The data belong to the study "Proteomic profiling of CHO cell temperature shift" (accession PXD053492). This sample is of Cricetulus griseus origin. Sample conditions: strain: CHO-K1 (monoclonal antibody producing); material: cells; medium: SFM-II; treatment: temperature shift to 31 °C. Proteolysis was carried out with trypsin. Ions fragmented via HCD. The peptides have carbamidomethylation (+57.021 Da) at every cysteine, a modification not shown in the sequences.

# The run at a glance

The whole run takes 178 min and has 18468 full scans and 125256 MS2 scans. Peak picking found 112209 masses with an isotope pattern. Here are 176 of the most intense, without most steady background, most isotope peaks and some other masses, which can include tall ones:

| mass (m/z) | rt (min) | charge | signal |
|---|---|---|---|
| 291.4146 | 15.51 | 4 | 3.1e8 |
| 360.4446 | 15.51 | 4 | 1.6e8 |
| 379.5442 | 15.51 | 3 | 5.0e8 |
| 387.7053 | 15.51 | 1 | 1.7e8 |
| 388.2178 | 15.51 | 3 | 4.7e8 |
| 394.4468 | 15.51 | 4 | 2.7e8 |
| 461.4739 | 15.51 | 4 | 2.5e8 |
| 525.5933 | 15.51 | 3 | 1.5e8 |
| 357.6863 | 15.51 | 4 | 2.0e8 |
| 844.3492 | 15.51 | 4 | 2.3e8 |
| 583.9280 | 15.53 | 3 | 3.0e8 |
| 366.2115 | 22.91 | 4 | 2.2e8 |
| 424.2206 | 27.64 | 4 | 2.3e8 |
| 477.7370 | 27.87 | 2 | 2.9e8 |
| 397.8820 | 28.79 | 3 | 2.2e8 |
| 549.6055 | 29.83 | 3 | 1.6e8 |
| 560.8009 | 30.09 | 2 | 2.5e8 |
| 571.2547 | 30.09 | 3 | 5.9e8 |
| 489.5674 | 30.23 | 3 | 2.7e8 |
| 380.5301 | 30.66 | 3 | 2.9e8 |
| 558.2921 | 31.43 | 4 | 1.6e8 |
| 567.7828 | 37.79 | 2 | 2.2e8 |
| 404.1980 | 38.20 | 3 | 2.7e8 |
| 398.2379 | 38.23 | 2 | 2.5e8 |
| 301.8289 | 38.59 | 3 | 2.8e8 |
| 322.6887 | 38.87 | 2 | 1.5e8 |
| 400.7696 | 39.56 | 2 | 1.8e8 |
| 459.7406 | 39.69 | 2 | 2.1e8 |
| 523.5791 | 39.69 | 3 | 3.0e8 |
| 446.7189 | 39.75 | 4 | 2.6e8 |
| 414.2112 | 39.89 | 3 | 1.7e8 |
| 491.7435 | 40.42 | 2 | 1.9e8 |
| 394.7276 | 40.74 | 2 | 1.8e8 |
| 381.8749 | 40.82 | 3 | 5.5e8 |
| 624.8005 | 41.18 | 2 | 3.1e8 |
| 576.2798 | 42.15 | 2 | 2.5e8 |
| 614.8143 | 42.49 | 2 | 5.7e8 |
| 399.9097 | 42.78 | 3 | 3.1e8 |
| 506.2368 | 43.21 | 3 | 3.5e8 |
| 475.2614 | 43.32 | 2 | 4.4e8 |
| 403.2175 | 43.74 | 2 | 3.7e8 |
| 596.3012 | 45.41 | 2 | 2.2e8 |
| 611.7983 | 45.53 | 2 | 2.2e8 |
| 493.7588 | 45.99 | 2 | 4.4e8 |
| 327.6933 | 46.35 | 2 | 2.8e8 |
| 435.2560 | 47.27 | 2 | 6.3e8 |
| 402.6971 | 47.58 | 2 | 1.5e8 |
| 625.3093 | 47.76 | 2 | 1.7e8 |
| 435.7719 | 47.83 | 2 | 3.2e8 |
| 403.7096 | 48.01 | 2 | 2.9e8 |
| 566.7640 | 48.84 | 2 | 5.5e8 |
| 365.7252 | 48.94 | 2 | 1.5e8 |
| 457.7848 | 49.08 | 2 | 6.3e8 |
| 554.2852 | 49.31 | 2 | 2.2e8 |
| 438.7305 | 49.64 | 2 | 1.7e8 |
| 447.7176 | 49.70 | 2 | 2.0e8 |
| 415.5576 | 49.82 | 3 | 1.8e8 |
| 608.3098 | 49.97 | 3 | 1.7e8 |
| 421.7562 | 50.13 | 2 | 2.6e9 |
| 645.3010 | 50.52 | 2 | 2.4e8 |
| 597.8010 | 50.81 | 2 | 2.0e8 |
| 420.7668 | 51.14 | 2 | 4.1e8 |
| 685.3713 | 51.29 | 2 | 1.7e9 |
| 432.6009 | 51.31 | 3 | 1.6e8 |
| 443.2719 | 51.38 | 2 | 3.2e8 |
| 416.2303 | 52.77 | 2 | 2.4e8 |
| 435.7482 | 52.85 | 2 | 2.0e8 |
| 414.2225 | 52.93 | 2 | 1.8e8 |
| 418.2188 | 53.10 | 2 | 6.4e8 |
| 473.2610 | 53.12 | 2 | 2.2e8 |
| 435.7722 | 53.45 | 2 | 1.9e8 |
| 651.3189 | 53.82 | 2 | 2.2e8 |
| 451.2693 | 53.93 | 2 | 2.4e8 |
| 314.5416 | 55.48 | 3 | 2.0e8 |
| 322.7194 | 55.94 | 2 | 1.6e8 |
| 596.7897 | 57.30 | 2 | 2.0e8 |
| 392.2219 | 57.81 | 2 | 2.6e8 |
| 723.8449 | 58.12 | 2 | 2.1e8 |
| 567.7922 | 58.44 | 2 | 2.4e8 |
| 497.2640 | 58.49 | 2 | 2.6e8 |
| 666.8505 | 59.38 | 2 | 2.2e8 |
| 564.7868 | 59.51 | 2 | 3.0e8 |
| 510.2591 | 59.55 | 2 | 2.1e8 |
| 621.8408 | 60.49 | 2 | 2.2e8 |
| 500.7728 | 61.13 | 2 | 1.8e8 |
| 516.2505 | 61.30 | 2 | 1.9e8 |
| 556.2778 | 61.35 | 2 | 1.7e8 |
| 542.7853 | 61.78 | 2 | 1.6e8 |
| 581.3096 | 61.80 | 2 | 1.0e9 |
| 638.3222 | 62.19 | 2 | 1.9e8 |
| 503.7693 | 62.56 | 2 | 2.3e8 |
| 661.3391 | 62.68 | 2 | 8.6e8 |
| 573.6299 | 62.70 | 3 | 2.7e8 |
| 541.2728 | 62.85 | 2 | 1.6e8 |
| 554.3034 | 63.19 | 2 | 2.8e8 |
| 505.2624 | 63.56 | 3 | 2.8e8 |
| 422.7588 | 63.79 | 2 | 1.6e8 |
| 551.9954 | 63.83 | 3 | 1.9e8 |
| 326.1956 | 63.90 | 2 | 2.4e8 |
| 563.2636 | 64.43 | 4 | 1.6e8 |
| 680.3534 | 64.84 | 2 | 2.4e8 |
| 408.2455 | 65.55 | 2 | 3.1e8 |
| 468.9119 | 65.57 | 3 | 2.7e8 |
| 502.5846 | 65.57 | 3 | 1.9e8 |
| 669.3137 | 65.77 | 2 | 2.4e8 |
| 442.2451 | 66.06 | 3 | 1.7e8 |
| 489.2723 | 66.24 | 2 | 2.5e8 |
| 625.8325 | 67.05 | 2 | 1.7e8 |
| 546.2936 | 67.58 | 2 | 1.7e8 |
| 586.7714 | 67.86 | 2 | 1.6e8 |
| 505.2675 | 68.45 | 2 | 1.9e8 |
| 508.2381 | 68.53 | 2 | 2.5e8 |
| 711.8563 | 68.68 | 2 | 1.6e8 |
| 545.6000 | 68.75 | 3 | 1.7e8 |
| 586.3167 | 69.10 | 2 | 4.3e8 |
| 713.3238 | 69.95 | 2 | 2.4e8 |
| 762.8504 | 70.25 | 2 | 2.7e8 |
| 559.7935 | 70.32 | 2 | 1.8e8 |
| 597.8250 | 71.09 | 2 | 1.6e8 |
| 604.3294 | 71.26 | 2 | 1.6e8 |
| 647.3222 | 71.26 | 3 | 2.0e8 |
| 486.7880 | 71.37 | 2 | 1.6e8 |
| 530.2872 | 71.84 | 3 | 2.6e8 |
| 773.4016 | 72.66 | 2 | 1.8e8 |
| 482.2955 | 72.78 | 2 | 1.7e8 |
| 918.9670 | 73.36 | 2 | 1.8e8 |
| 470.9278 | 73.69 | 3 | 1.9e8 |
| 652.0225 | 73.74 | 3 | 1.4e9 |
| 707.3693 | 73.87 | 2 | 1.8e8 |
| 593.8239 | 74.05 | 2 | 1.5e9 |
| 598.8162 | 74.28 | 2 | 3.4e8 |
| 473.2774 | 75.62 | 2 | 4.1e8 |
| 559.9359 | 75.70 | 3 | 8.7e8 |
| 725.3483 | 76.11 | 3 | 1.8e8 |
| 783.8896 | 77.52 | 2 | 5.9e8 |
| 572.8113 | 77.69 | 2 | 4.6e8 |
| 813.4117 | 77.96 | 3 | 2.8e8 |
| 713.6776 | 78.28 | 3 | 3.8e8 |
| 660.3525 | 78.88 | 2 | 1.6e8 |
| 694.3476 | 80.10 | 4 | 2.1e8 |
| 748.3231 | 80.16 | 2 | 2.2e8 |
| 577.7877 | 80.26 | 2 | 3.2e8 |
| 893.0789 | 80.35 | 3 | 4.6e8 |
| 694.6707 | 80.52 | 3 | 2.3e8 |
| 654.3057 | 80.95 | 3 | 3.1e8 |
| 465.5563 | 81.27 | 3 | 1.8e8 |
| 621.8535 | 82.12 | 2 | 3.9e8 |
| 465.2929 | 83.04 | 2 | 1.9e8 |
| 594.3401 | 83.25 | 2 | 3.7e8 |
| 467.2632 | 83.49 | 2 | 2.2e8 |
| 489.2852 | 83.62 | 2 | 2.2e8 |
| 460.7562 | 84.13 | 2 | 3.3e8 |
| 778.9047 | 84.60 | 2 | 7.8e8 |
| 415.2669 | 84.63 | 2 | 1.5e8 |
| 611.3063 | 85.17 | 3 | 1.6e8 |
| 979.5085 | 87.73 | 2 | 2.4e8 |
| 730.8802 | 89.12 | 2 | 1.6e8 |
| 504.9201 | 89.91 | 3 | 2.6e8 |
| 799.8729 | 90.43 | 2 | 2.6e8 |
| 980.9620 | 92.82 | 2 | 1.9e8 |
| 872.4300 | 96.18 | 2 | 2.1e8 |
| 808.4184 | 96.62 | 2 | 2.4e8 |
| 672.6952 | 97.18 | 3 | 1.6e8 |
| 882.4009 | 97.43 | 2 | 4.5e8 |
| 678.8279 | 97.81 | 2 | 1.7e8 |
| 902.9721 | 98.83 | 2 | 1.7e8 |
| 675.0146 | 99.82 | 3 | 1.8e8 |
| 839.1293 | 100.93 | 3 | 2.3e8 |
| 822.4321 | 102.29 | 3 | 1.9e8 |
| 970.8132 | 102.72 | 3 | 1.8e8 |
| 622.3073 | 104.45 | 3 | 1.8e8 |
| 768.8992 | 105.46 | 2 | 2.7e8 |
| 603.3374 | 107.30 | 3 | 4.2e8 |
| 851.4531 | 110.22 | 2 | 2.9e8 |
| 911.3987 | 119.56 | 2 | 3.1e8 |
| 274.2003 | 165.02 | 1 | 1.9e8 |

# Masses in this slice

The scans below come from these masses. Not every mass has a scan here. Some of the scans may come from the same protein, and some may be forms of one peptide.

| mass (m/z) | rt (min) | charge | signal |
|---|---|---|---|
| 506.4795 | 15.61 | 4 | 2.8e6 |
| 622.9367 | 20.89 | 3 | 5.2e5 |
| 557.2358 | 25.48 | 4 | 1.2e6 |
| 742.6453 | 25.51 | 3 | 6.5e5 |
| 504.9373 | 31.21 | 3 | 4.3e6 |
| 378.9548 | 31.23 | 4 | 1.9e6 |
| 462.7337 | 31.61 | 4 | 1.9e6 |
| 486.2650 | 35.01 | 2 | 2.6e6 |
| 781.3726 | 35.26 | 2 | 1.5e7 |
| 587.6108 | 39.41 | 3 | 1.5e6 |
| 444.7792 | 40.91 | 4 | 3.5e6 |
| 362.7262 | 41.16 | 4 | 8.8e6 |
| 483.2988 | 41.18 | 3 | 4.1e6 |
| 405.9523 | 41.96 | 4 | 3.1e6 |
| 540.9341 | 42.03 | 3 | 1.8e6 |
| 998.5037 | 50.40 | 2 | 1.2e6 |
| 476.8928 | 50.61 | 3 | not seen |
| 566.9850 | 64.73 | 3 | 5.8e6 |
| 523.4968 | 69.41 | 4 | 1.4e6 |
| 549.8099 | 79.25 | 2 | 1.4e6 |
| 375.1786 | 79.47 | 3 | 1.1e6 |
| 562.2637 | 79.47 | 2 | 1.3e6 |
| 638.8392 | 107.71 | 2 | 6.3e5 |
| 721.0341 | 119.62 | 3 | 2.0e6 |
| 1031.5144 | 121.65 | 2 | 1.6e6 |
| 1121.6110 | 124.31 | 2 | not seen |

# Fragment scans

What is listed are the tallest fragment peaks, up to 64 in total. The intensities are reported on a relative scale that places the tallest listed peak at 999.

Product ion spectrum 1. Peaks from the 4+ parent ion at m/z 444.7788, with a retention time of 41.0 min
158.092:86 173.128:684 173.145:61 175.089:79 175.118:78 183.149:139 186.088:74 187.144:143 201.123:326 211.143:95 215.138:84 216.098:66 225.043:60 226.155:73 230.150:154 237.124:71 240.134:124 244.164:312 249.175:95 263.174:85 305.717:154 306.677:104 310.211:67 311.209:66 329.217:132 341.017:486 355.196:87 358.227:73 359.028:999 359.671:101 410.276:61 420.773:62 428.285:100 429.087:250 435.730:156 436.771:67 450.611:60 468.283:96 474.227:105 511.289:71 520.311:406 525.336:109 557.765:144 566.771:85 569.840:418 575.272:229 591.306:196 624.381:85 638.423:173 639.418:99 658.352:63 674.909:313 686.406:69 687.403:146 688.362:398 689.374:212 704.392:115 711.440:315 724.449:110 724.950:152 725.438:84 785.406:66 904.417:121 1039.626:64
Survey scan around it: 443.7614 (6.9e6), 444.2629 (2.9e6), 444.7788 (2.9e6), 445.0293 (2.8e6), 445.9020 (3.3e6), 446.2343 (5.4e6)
Putative peptide: VTKVPLVAEKPLKEPK [99%]
Protein: Glycine--tRNA ligase (Gars1, A0A9J7JZ26)
Ion assignments:
mz,ion
173.128,a2
201.123,b2
226.155,y2-H2O
244.164,y2
263.174,b5++
310.211,internal-VPL
311.209,b3-H2O
329.217,b3
355.196,y3-H2O
410.276,b4-H2O
428.285,b4
468.283,internal-EKPL
520.311,y9++
525.336,b5
569.840,y10++
638.423,b6
674.909,y12++
711.440,y6
724.449,y13++
724.950,y13++ 13C
1039.626,y9

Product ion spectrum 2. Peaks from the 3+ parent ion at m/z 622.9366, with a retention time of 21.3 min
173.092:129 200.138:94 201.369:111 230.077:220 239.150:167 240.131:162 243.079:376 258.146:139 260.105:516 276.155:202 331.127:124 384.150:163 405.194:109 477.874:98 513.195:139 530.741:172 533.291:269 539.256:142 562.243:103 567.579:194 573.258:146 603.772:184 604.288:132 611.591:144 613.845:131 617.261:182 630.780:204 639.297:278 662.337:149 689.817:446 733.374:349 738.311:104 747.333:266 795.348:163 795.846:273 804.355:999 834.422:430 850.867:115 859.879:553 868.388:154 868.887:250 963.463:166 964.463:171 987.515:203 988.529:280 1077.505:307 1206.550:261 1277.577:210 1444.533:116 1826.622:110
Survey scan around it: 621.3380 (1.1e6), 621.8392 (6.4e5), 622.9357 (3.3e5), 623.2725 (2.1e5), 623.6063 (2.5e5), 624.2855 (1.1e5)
Putative peptide: MQNDTAENETAEKEEK [99%]
Protein: Caldesmon 1 (A0A8C2M0J2)
Ion assignments:
mz,ion
173.092,internal-TA
230.077,internal-ND
243.079,b2-NH3
258.146,y2-H2O
260.105,b2
276.155,y2
331.127,internal-NDT
405.194,y3
530.741,y9-NH3++
533.291,y4
539.256,y9++
603.772,y10++
617.261,prec-NH3+++
630.780,y11-NH3++
639.297,y11++
662.337,y5
689.817,y12++
733.374,y6
747.333,y13++
795.348,y14-H2O++
795.846,y14-NH3++
804.355,y14++
834.422,y7
859.879,y15-NH3++
868.388,y15++
868.887,y15++ 13C
963.463,y8
964.463,y8 13C
1077.505,y9
1206.550,y10
1277.577,y11

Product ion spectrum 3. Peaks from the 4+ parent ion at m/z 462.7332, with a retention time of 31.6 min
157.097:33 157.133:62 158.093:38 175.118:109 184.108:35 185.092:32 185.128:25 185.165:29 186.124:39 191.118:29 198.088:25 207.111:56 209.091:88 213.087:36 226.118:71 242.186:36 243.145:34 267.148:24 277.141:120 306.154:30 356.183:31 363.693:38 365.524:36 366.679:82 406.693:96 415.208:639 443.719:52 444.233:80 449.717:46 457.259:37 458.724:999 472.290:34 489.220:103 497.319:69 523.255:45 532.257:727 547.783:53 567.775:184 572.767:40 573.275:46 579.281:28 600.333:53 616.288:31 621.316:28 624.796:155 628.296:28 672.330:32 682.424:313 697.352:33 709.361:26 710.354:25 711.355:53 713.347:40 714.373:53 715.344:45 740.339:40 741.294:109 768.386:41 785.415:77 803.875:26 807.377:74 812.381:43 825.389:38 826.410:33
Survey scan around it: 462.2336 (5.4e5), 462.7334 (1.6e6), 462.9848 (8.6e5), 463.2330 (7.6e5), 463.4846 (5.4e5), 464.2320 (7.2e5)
Putative peptide: LKQTENAFSPSRPGCR [99%]
Protein: Caldesmon 1 (A0A8C2M0J2)
Ion assignments:
mz,ion
157.097,internal-SP-CO
158.093,y1-NH3
175.118,y1
185.092,internal-SP
242.186,b2
277.141,y7+++
306.154,y8+++
366.679,y6++
406.693,y7-NH3++
415.208,y7++
449.717,y8-H2O++
458.724,y8++
489.220,y4
523.255,y9-H2O++
532.257,y9++
567.775,y10++
600.333,b5
616.288,y11-NH3++
624.796,y11++
628.296,y5-NH3
697.352,b6-NH3
714.373,b6
768.386,b7-NH3
785.415,b7
803.875,y14++
812.381,y7-NH3

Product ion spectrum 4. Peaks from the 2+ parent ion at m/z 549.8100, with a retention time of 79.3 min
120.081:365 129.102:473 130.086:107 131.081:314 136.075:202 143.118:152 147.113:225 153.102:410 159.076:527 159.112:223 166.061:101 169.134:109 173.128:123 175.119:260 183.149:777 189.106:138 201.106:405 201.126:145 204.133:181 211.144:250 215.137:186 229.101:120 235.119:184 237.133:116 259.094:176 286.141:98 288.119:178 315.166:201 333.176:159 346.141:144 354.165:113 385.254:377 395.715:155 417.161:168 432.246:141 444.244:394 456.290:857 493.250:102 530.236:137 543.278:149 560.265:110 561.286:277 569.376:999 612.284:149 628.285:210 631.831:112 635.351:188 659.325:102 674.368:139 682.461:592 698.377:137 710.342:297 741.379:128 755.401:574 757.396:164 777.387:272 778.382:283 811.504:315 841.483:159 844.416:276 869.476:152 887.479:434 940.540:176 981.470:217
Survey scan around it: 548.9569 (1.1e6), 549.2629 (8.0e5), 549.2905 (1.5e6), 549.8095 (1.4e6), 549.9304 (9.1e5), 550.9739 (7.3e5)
Putative peptide: SAEELLAPLR [99%]
Protein: Glycine--tRNA ligase (Gars1, A0A9J7JZ26)
Ion assignments:
mz,ion
131.081,a2
159.076,b2
175.119,y1
288.119,b3
385.254,y3
417.161,b4
456.290,y4
530.236,b5
569.376,y5
682.461,y6
811.504,y7
940.540,y8

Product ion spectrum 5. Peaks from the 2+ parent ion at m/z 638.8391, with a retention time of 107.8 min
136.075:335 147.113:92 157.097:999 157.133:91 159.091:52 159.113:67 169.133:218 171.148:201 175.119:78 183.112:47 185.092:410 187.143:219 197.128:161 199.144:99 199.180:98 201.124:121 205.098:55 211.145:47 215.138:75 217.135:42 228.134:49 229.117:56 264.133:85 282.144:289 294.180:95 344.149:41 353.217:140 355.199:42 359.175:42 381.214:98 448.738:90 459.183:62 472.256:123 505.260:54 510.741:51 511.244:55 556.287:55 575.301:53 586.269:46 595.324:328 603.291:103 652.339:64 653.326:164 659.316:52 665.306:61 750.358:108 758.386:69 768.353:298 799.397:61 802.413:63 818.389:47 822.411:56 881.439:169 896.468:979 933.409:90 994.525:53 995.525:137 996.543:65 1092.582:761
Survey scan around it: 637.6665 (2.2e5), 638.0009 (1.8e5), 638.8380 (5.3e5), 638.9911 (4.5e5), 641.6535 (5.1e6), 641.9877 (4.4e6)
Putative peptide: SPPVPFNLMFK [99%]
Protein: Glycine--tRNA ligase (Gars1, A0A9J7JZ26)
Ion assignments:
mz,ion
147.113,y1
157.097,a2
169.133,internal-PV-CO
185.092,b2
197.128,internal-PV
228.134,internal-NL
264.133,b3-H2O
282.144,b3
294.180,y2
353.217,a4
359.175,internal-NLM
381.214,b4
448.738,y7++
472.256,internal-PFNL
595.324,y10++
603.291,internal-PFNLM
652.339,y5
750.358,internal-PFNLMF
896.468,y7
995.525,y8
1092.582,y9

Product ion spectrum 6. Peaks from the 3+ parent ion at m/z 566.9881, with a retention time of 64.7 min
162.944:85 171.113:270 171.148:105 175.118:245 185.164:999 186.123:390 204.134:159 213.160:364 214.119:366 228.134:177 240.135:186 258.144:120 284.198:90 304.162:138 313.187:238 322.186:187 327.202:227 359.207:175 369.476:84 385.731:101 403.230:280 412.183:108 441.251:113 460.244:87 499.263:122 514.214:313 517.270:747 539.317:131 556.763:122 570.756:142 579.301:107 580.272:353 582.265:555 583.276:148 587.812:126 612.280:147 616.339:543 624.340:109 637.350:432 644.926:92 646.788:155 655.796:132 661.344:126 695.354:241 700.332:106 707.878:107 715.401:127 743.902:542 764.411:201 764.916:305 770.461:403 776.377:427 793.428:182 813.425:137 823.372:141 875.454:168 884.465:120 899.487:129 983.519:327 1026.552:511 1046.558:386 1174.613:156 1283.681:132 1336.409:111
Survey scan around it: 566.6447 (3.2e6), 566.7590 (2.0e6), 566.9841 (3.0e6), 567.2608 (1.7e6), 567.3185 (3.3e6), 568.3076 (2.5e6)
Putative peptide: IVNVVQFEPNKGAVGK [99%]
Protein: Glycine--tRNA ligase (Gars1, A0A9J7JZ26)
Ion assignments:
mz,ion
185.164,a2
186.123,y2-H2O
204.134,y2
213.160,b2
228.134,internal-GAV
313.187,internal-VNV
327.202,b3
385.731,y8++
441.251,y9-H2O++
579.301,y11-NH3++
587.812,y11++
637.350,y12++
743.902,y14++
770.461,y8
793.428,y15++
899.487,y9
1026.552,b9
1046.558,y10
1174.613,y11

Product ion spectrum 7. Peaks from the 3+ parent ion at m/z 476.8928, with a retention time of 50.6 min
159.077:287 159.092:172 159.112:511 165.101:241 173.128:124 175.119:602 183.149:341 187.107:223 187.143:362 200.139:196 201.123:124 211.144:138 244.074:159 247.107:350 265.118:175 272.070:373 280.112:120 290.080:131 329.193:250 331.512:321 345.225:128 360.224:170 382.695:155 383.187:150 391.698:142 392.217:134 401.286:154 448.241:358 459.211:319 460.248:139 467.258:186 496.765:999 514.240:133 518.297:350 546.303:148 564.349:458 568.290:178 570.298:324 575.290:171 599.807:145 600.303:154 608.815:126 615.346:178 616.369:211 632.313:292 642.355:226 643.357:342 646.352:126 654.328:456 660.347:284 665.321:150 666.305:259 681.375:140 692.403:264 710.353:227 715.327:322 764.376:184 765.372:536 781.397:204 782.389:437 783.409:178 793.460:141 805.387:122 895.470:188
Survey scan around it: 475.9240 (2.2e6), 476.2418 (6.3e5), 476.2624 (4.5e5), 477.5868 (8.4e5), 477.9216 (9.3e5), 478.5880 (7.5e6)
Putative peptide: ECFPLQGHDVAR [99%]
Protein: Mitochondrial GTPase 1 (Mtg1, A0A8C2MF45)
Ion assignments:
mz,ion
175.119,y1
272.070,b2-H2O
290.080,b2
331.512,y9+++
345.225,y3
382.695,y7-H2O++
383.187,y7-NH3++
391.698,y7++
448.241,y8++
460.248,y4
496.765,y9++
570.298,y10++
654.328,y6
764.376,y7-H2O
765.372,y7-NH3
782.389,y7
895.470,y8

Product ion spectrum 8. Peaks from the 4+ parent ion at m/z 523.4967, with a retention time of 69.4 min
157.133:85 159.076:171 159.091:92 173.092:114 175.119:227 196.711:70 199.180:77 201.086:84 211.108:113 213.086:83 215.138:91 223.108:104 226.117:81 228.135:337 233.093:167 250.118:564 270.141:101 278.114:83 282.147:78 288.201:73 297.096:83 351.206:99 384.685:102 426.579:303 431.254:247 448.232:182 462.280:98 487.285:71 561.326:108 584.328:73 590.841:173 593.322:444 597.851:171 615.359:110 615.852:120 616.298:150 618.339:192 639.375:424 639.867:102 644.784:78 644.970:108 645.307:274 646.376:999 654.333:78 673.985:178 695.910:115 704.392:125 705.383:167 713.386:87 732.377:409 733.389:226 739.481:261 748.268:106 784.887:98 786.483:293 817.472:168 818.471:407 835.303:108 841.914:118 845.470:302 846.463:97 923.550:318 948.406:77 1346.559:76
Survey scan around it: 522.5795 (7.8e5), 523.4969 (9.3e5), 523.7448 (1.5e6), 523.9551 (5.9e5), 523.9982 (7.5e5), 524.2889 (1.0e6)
Putative peptide: ASSYNHMDPDKLNGLWSR [99%]
Protein: Torsin-1A-interacting protein 1 (Tor1aip1, A0A9J7G567)
Ion assignments:
mz,ion
159.076,b2
159.091,imm W
175.119,y1
448.232,y3
487.285,y8++
561.326,y4
584.328,y10-H2O++
593.322,y10++
618.339,y5
644.970,y16+++
673.985,y17+++
732.377,y6
784.887,y13++
841.914,y14++
845.470,y7

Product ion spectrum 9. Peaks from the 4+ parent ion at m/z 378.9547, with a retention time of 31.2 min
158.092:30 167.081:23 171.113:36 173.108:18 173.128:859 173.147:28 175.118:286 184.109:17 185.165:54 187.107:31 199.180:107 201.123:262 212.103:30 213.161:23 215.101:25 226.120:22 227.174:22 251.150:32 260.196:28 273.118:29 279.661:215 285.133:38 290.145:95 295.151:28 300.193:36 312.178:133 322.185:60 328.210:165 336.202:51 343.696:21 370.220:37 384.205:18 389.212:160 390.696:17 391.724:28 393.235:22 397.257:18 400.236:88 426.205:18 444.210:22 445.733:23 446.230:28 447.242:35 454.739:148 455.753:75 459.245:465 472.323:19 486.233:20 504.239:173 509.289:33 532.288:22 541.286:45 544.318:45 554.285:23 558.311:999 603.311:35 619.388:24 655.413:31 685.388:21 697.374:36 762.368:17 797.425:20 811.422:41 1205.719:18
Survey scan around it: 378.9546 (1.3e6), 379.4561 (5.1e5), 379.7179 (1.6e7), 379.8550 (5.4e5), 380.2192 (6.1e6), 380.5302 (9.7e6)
Putative peptide: LKEDKAPQVDVDR [99%]
Protein: Glycine--tRNA ligase (Gars1, A0A9J7JZ26)
Ion assignments:
mz,ion
158.092,y1-NH3
175.118,y1
273.118,y2-NH3
290.145,y2
389.212,y3
391.724,b7++
447.242,b8-NH3++
455.753,b8++
486.233,y4-H2O
504.239,y4
554.285,b10-NH3++
603.311,y5
685.388,b6

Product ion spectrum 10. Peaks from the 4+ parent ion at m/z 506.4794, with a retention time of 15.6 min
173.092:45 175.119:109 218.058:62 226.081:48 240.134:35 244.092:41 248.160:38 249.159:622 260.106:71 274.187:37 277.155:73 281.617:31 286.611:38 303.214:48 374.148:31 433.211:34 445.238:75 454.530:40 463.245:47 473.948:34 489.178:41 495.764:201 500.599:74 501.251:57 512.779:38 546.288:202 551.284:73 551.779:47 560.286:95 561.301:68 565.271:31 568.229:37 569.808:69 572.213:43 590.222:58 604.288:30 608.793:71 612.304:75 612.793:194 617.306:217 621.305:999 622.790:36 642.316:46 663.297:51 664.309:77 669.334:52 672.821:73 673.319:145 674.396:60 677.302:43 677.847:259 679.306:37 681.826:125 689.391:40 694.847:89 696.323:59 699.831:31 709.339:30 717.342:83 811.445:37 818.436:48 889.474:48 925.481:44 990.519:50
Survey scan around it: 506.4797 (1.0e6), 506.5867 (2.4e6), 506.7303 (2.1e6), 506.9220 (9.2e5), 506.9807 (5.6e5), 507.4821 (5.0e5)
Compared with scan 2, this peptide measures about 156.10 Da heavier. Recurring here: scan 2's b2. Shifted by that mass: that scan's y3 to 561.301 (y4 here), y4 to 689.391 (y5 here), y5 to 818.436 (y6 here), y6 to 889.474 (y7 here), y7 to 990.519 (y8 here).
Putative peptide: MQNDTAENETAEKEEKR [99%]
Protein: Caldesmon 1 (A0A8C2M0J2)
Ion assignments:
mz,ion
175.119,y1
260.106,b2
303.214,y2
374.148,b3
445.238,y7++
489.178,b4
495.764,y8++
551.284,y9-H2O++
560.286,y9++
561.301,y4
572.213,b5-H2O
590.222,b5
608.793,y10-NH3++
617.306,y10++
672.821,y11-H2O++
673.319,y11-NH3++
681.826,y11++
689.391,y5
717.342,y12++
818.436,y6
889.474,y7
990.519,y8

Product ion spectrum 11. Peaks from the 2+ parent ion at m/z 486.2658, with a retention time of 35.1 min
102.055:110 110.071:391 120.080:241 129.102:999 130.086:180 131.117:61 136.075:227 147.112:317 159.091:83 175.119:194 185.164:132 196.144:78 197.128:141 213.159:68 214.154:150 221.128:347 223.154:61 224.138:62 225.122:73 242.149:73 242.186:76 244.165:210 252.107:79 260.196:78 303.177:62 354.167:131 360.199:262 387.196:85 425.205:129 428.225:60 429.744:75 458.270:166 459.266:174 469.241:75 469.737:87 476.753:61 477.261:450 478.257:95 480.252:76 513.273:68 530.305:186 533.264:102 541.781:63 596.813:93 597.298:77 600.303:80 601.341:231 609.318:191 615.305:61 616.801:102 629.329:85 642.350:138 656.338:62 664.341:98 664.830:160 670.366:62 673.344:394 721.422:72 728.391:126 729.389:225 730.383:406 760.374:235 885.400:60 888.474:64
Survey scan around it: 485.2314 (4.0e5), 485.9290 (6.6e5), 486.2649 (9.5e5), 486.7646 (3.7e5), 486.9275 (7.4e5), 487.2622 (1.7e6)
Putative peptide: QLEAAVGGAR [99%]
Protein: Xylulose kinase (H671_4g11874, A0A061I7V5)
Ion assignments:
mz,ion
102.055,imm E
175.119,y1
214.154,a2
224.138,b2-H2O
225.122,b2-NH3
242.149,b2
303.177,y3
354.167,b3-NH3
360.199,y4
425.205,b4-NH3
459.266,y5
477.261,prec-H2O++
530.305,y6
601.341,y7
730.383,y8

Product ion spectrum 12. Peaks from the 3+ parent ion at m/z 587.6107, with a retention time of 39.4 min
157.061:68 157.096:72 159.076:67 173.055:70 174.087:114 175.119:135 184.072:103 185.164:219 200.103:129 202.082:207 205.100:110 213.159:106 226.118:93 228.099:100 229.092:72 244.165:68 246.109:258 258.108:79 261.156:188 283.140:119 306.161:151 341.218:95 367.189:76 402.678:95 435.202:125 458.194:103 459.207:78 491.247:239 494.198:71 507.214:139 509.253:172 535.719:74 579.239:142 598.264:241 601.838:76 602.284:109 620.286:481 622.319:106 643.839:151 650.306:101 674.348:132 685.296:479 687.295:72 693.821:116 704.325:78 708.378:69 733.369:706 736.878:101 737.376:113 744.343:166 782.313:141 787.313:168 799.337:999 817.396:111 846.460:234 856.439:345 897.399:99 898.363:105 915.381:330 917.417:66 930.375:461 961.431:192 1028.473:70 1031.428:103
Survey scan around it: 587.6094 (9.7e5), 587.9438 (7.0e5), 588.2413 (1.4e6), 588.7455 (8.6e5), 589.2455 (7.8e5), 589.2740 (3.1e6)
Putative peptide: NNGKDEEQILETENK [99%]
Protein: B-cell receptor-associated protein (Bcap29, G3I7S8)
Ion assignments:
mz,ion
229.092,b2
261.156,y2
367.189,y6++
458.194,b8++
491.247,y4
602.284,y5-H2O
620.286,y5
733.369,y6
787.313,b7
799.337,b14-NH3++
846.460,y7
898.363,b8-NH3
915.381,b8
1028.473,b9
Another precursor seems to contribute: SGTMNSYEMR/2 at m/z 588.24, with y1 175.119, b3 246.109, y2 306.161, y3 435.202, y4 598.264, y5 685.296, y7 930.375, y8 1031.428

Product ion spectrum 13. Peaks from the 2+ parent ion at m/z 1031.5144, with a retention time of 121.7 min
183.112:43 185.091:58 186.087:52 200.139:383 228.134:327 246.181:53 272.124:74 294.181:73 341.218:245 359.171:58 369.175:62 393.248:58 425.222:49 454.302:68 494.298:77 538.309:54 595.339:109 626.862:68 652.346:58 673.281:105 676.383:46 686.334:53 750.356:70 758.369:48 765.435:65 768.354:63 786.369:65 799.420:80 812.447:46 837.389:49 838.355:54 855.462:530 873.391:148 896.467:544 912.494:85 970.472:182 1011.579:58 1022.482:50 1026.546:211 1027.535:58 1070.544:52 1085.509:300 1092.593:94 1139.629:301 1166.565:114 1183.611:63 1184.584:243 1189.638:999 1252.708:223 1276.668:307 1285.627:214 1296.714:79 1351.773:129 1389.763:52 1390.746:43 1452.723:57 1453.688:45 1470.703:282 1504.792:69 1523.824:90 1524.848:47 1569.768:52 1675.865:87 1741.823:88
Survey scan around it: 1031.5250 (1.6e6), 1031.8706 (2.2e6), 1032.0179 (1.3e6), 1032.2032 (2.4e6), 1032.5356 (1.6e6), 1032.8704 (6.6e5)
Relative to scan 5, this peptide measures about 785.35 Da heavier. Recurring here: scan 5's b2, y2, y5, y7 and y9. Moved by the same mass: that scan's b4 to 1166.565 (b12 here).
Putative peptide: SPTTGNDLSPPVPFNLMFK [99%]
Protein: Glycine--tRNA ligase (Gars1, A0A9J7JZ26)
Ion assignments:
mz,ion
185.091,b2
294.181,y2
359.171,internal-PFN
369.175,b4-H2O
425.222,y3
538.309,y4
652.346,y5
673.281,b7
758.369,a8
768.354,b8-H2O
786.369,b8
799.420,y6
873.391,b9
896.467,y7
1092.593,y9
1166.565,b12
1189.638,y10
1276.668,y11
1389.763,y12
1504.792,y13
1675.865,y15
Another precursor seems to contribute: NIILEEGKEILVGDVGQTVDDPYTTFVK/3 at m/z 1031.53, with b2 228.134, y2 246.181, b3 341.218, y3 393.248, b4 454.302, y4 494.298, y7 855.462, b9 1026.546, y9 1085.509, b10 1139.629, y10 1184.584, b11 1252.708, y11 1285.627, y13 1470.703, b14 1523.824, y16 1741.823

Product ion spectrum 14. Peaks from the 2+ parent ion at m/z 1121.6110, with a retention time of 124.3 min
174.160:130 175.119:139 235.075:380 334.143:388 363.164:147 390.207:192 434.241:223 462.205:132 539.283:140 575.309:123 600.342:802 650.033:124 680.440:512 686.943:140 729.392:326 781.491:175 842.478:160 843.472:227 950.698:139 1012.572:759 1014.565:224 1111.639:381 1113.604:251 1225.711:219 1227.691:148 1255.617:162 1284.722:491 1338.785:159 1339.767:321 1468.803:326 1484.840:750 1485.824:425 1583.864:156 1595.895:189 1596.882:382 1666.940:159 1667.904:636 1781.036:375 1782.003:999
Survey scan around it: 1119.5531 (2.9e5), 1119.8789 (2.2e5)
Putative peptide: no confident match
Several fragments fit a peptide of similar m/z: YAAGVLAQENLVGLLEPINTR/2 at m/z 1121.11, with y1 175.119, b4 363.164, y3 390.207, y6 729.392, y7 842.478, y9 1012.572, y10 1111.639

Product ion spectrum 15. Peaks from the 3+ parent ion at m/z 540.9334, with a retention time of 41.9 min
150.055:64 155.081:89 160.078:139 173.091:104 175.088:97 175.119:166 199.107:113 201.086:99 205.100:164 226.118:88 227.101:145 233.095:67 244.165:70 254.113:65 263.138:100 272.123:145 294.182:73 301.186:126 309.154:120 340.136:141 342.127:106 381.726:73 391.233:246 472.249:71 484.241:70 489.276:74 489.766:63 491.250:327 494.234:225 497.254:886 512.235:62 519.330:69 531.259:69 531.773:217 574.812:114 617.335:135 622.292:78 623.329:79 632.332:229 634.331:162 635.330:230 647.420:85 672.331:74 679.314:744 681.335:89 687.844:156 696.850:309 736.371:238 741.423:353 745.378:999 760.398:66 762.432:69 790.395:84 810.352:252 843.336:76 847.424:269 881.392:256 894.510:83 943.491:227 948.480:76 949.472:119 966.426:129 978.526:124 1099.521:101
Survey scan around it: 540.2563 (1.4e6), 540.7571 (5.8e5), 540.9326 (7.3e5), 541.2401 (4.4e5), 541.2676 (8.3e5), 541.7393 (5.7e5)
Putative peptide: MPEDGLSEDKKPFK [99%]
Protein: Caldesmon 1 (A0A8C2M0J2)
Ion assignments:
mz,ion
294.182,y2
340.136,b3-H2O
342.127,internal-PED
381.726,y6++
391.233,y3
489.766,y8++
497.254,y13+++
512.235,internal-PEDGL
519.330,y4
574.812,y10++
623.329,y11-H2O++
632.332,y11++
647.420,y5
687.844,y12-H2O++
696.850,y12++
736.371,y13-H2O++
745.378,y13++
978.526,y8
Another precursor seems to contribute: EAAMGQGFDR/2 at m/z 541.23, with y1 175.119, b2 201.086, b3 272.123, y4 494.234, y5 622.292, y6 679.314, y7 810.352, y8 881.392

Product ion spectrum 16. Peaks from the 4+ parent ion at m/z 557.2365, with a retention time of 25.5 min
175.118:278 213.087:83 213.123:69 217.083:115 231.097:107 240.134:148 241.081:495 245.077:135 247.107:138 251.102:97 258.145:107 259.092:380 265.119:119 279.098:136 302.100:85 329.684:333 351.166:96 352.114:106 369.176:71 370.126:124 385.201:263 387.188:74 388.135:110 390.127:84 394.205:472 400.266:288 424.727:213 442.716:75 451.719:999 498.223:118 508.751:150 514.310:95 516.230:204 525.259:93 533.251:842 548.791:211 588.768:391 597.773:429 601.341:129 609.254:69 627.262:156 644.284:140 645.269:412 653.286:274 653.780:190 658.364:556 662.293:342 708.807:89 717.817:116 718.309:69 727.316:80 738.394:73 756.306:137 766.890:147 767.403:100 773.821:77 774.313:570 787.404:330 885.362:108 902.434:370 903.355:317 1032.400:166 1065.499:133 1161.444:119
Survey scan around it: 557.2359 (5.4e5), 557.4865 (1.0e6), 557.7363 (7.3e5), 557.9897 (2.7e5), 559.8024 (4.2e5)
Putative peptide: KEEEEEEEEYDEGSNPKR [99%]
Protein: Malectin (Mlec, A0A3L7HMJ9)
Ion assignments:
mz,ion
175.118,y1
217.083,internal-DE-CO
231.097,internal-EE-CO
240.134,b2-H2O
241.081,internal-EE-H2O
245.077,internal-DE
251.102,internal-YD-CO
258.145,b2
259.092,internal-EE
279.098,internal-YD
302.100,internal-DEG
329.684,y6++
369.176,b3-H2O
370.126,internal-EEE-H2O
385.201,y7-H2O++
387.188,b3
388.135,internal-EEE
394.205,y7++
400.266,y3
442.716,y8-H2O++
451.719,y8++
498.223,b4-H2O
514.310,y4
516.230,b4
533.251,y9++
588.768,y10-H2O++
597.773,y10++
601.341,y5
627.262,b5-H2O
645.269,b5
653.286,y11-H2O++
653.780,y11-NH3++
658.364,y6
662.293,y11++
717.817,y12-H2O++
718.309,y12-NH3++
756.306,b6-H2O
774.313,b6
787.404,y7
902.434,y8
903.355,b7
1032.400,b8
1065.499,y9
1161.444,b9

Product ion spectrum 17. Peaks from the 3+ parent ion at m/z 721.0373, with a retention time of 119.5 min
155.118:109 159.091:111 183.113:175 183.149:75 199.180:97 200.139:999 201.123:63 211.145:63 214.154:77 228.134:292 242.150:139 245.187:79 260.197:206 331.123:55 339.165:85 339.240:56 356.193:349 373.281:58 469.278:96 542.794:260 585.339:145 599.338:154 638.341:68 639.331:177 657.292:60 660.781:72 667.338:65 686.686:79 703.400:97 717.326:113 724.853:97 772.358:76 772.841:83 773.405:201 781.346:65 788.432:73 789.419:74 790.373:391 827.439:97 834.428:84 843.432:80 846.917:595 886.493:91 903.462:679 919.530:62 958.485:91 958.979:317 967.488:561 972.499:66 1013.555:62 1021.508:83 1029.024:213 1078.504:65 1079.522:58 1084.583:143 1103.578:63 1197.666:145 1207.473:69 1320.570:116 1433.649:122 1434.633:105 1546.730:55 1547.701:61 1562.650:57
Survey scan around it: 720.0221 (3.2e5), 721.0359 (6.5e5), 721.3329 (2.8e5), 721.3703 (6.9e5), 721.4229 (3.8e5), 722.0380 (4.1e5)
Putative peptide: NLQLLMDRVDEMSQDIIK [99%]
Protein: Eukaryotic translation initiation factor 3 subunit H (Eif3h, A0A9J7GKU3)
Ion assignments:
mz,ion
200.139,a2
214.154,internal-LQ-CO
228.134,b2
242.150,internal-LQ
260.197,y2
331.123,internal-SQD
339.165,b3-NH3
356.193,b3
373.281,y3
469.278,b4
599.338,y5-NH3
667.338,y11++
703.400,y6
724.853,y12++
790.373,y13++
834.428,y7
846.917,y14++
903.462,y15++
958.485,y16-H2O++
958.979,y16-NH3++
967.488,y16++
1078.504,y9

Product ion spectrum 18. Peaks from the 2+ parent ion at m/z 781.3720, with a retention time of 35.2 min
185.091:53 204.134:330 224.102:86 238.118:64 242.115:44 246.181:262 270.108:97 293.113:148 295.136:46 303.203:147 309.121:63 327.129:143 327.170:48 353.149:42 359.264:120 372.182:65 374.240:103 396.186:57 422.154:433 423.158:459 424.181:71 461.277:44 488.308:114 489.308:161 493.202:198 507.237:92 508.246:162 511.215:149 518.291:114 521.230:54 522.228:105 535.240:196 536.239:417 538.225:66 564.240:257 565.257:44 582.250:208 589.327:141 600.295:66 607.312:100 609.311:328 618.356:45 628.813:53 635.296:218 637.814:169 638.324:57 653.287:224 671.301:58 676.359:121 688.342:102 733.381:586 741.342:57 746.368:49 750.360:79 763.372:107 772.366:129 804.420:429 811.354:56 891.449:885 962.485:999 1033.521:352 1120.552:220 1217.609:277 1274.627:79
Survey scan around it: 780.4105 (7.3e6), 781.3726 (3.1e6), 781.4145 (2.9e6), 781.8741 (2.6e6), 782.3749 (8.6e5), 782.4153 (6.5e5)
Putative peptide: EGTGPSAASAGSAGSAVGK [99%]
Protein: Eukaryotic translation initiation factor 3 subunit H (Eif3h, A0A9J7GKU3)
Ion assignments:
mz,ion
185.091,internal-PS
204.134,y2
224.102,internal-GPS-H2O
242.115,internal-GPS
270.108,b3-H2O
303.203,y3
327.129,b4-H2O
374.240,y4
424.181,b5-H2O
461.277,y5
511.215,b6-H2O
518.291,y6
582.250,b7-H2O
589.327,y7
600.295,y15-H2O++
609.311,y15++
628.813,y16-H2O++
637.814,y16++
653.287,b8-H2O
671.301,b8
676.359,y8
688.342,y17++
733.381,y9
772.366,prec-H2O++
804.420,y10
811.354,b10-H2O
891.449,y11
962.485,y12
1033.521,y13
1120.552,y14
1217.609,y15
1274.627,y16

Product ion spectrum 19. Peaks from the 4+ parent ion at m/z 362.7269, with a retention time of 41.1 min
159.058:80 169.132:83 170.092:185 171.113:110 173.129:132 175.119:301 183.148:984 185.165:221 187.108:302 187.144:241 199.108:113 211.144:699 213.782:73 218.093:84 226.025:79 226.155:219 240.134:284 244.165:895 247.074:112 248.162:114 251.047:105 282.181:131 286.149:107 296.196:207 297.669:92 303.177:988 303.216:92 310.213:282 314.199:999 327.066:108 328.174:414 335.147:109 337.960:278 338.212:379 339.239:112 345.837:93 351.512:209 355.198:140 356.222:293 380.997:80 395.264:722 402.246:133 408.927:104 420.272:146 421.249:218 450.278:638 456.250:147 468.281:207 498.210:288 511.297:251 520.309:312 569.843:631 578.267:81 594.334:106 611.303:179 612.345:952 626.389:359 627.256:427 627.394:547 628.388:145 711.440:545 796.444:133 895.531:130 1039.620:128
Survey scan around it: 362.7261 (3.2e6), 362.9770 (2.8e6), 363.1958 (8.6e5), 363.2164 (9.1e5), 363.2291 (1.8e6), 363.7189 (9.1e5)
Against scan 1, the neutral mass is about 328.21 Da lighter. Shared peaks include scan 1's y2, y6, y9, y9++ and y10++. Moved by the same mass: scan 1's b6 to 310.213 (b3 here).
Putative peptide: VPLVAEKPLKEPK [99%]
Protein: Glycine--tRNA ligase (Gars1, A0A9J7JZ26)
Ion assignments:
mz,ion
169.132,a2
187.108,y3++
226.155,y2-H2O
244.165,y2
310.213,b3
337.960,y12++++
338.212,y12++++ 13C
339.239,internal-KPL
355.198,y3-H2O
356.222,y6++
402.246,b11+++
420.272,y7++
450.278,y12+++
468.281,internal-EKPL
511.297,y9-H2O++
520.309,y9++
569.843,y10++
626.389,y11++
711.440,y6
1039.620,y9

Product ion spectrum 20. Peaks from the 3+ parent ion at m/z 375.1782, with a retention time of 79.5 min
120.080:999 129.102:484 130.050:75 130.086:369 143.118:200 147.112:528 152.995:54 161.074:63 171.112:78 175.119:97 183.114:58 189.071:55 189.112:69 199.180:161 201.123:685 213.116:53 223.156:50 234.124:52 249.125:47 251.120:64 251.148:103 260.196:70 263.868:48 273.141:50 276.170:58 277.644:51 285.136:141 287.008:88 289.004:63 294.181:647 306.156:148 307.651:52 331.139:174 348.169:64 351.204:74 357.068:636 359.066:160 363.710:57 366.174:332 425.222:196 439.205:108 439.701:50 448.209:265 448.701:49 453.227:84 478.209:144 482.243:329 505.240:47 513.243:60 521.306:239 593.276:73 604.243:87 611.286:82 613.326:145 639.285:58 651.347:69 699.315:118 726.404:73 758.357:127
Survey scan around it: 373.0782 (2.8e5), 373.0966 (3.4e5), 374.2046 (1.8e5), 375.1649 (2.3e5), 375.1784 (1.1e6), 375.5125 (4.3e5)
Putative peptide: DLHFEGMFK [99%]
Protein: ER membrane protein complex subunit 3 (Emc3, G3GX34)
Ion assignments:
mz,ion
120.080,imm F
129.102,y1-H2O
130.086,y1-NH3
147.112,y1
161.074,internal-GM-CO
189.071,internal-GM
201.123,a2
213.116,y3++
223.156,internal-LH-CO
251.148,internal-LH
276.170,y2-H2O
285.136,internal-HF
294.181,y2
348.169,b3-H2O
366.174,b3
425.222,y3
439.205,y7-H2O++
439.701,y7-NH3++
448.209,y7++
482.243,y4
513.243,b4
593.276,y5-H2O
611.286,y5
699.315,b6
758.357,y6

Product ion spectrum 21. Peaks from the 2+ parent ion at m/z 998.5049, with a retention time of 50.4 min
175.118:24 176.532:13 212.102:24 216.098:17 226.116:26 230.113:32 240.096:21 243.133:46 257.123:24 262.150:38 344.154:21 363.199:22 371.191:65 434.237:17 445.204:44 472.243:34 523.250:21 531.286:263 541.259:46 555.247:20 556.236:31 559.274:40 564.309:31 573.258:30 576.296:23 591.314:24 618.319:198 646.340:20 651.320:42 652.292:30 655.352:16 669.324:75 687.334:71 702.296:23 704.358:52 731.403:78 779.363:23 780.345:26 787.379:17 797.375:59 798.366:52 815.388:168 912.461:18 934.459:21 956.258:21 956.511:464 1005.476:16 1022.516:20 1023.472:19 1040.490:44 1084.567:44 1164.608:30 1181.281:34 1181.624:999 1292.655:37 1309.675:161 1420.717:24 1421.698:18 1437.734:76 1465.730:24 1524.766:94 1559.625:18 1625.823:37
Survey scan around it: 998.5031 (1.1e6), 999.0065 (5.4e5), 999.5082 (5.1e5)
Putative peptide: LEQTSQQPQPQLSPATSR [99%]
Protein: Torsin-1A-interacting protein 1 (Tor1aip1, A0A9J7G567)
Ion assignments:
mz,ion
175.118,y1
212.102,internal-QT-H2O
216.098,internal-SQ
226.116,internal-QP
230.113,internal-QT
243.133,b2
257.123,internal-QQ
262.150,y2
344.154,internal-SQQ
363.199,y3
371.191,b3
434.237,y4
445.204,internal-QTSQ
472.243,b4
531.286,y5
541.259,b5-H2O
559.274,b5
564.309,internal-PQPQL
591.314,y11++
618.319,y6
646.340,y12-H2O++
655.352,y12++
669.324,b6-H2O
687.334,b6
731.403,y7
797.375,b7-H2O
798.366,b7-NH3
815.388,b7
956.511,y9
1023.472,b9-NH3
1040.490,b9
1084.567,y10
1164.608,y11-NH3
1181.624,y11
1292.655,y12-NH3
1309.675,y12
1420.717,y13-NH3
1437.734,y13
1465.730,b13
1524.766,y14
1625.823,y15

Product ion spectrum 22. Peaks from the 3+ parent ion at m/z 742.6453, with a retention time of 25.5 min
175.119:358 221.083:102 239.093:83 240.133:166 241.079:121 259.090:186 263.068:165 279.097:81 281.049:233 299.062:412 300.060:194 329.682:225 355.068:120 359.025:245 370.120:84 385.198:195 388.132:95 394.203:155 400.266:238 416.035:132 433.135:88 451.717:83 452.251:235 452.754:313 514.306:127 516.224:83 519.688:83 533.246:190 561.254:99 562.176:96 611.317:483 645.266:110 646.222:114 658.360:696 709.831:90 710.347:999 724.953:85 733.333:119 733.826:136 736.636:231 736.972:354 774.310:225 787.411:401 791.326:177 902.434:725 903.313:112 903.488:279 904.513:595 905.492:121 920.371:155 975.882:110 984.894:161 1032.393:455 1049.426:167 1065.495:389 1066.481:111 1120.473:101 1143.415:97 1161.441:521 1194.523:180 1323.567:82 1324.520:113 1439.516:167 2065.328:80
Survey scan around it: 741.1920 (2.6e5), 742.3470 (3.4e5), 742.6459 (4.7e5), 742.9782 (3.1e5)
The same neutral mass as scan 16, at another charge and at about the same time. The peaks in common include scan 16's y6, y6++, y7, y7++, y8, y8++, y9 and y9++.
Putative peptide: KEEEEEEEEYDEGSNPKR [99%]
Protein: Malectin (Mlec, A0A3L7HMJ9)
Ion assignments:
mz,ion
175.119,y1
240.133,b2-H2O
241.079,internal-EE-H2O
259.090,internal-EE
279.097,internal-YD
329.682,y6++
370.120,internal-EEE-H2O
385.198,y7-H2O++
388.132,internal-EEE
394.203,y7++
400.266,y3
451.717,y8++
514.306,y4
516.224,b4
533.246,y9++
645.266,b5
658.360,y6
736.636,prec-H2O+++
736.972,prec-NH3+++
774.310,b6
787.411,y7
791.326,y13++
902.434,y8
920.371,y15++
975.882,y16-H2O++
984.894,y16++
1032.393,b8
1049.426,y17++
1065.495,y9
1143.415,b9-H2O
1161.441,b9
1194.523,y10
1323.567,y11
1324.520,b10
1439.516,b11

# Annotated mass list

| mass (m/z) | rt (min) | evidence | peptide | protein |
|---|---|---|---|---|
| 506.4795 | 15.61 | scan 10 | MQNDTAENETAEKEEKR | Caldesmon 1 (A0A8C2M0J2) |
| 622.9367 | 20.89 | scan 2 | MQNDTAENETAEKEEK | Caldesmon 1 (A0A8C2M0J2) |
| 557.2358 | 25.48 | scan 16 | KEEEEEEEEYDEGSNPKR | Mlec |
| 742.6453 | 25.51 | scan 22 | KEEEEEEEEYDEGSNPKR | Mlec |
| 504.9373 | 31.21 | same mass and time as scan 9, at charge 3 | LKEDKAPQVDVDR | Gars1 |
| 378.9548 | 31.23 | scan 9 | LKEDKAPQVDVDR | Gars1 |
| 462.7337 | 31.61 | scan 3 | LKQTENAFSPSRPGCR | Caldesmon 1 (A0A8C2M0J2) |
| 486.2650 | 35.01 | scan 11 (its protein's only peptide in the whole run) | QLEAAVGGAR | Xylulose kinase (A0A061I7V5) (rests on one peptide) |
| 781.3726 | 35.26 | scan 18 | EGTGPSAASAGSAGSAVGK | Eif3h |
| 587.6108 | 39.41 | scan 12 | NNGKDEEQILETENK | Bcap29 |
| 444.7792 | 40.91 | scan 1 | VTKVPLVAEKPLKEPK | Gars1 |
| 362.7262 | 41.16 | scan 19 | VPLVAEKPLKEPK | Gars1 |
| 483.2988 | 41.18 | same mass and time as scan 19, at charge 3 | VPLVAEKPLKEPK | Gars1 |
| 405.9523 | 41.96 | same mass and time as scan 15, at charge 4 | MPEDGLSEDKKPFK | Caldesmon 1 (A0A8C2M0J2) |
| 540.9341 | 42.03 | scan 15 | MPEDGLSEDKKPFK | Caldesmon 1 (A0A8C2M0J2) |
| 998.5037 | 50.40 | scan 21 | LEQTSQQPQPQLSPATSR | Tor1aip1 |
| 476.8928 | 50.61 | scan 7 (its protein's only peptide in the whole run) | ECFPLQGHDVAR | Mtg1 (rests on one peptide) |
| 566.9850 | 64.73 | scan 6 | IVNVVQFEPNKGAVGK | Gars1 |
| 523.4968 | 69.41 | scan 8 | ASSYNHMDPDKLNGLWSR | Tor1aip1 |
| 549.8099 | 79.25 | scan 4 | SAEELLAPLR | Gars1 |
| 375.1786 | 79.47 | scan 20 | DLHFEGMFK | Emc3 |
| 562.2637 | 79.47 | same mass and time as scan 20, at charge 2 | DLHFEGMFK | Emc3 |
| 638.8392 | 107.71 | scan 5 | SPPVPFNLMFK | Gars1 |
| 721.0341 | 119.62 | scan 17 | NLQLLMDRVDEMSQDIIK | Eif3h |
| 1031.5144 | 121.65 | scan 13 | SPTTGNDLSPPVPFNLMFK | Gars1 |
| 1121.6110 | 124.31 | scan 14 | unknown | - |

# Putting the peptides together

- Scans 1, 4, 5, 6, 9, 13 and 19: 7 peptides of Glycine--tRNA ligase (Gars1, A0A9J7JZ26). These scans cover residues 55-64, 77-89, 261-279 and 471-502 of its 735 residues.
- Scans 2, 3, 10 and 15: 4 peptides of Caldesmon 1 (A0A8C2M0J2). These scans cover residues 131-147, 240-255 and 360-373 of its 530 residues.
- Scans 8 and 21: 2 peptides of Torsin-1A-interacting protein 1 (Tor1aip1, A0A9J7G567). These scans cover residues 130-147 and 557-574 of its 594 residues.
- Scans 17 and 18: 2 peptides of Eukaryotic translation initiation factor 3 subunit H (Eif3h, A0A9J7GKU3). These scans cover residues 6-24 and 242-259 of its 352 residues.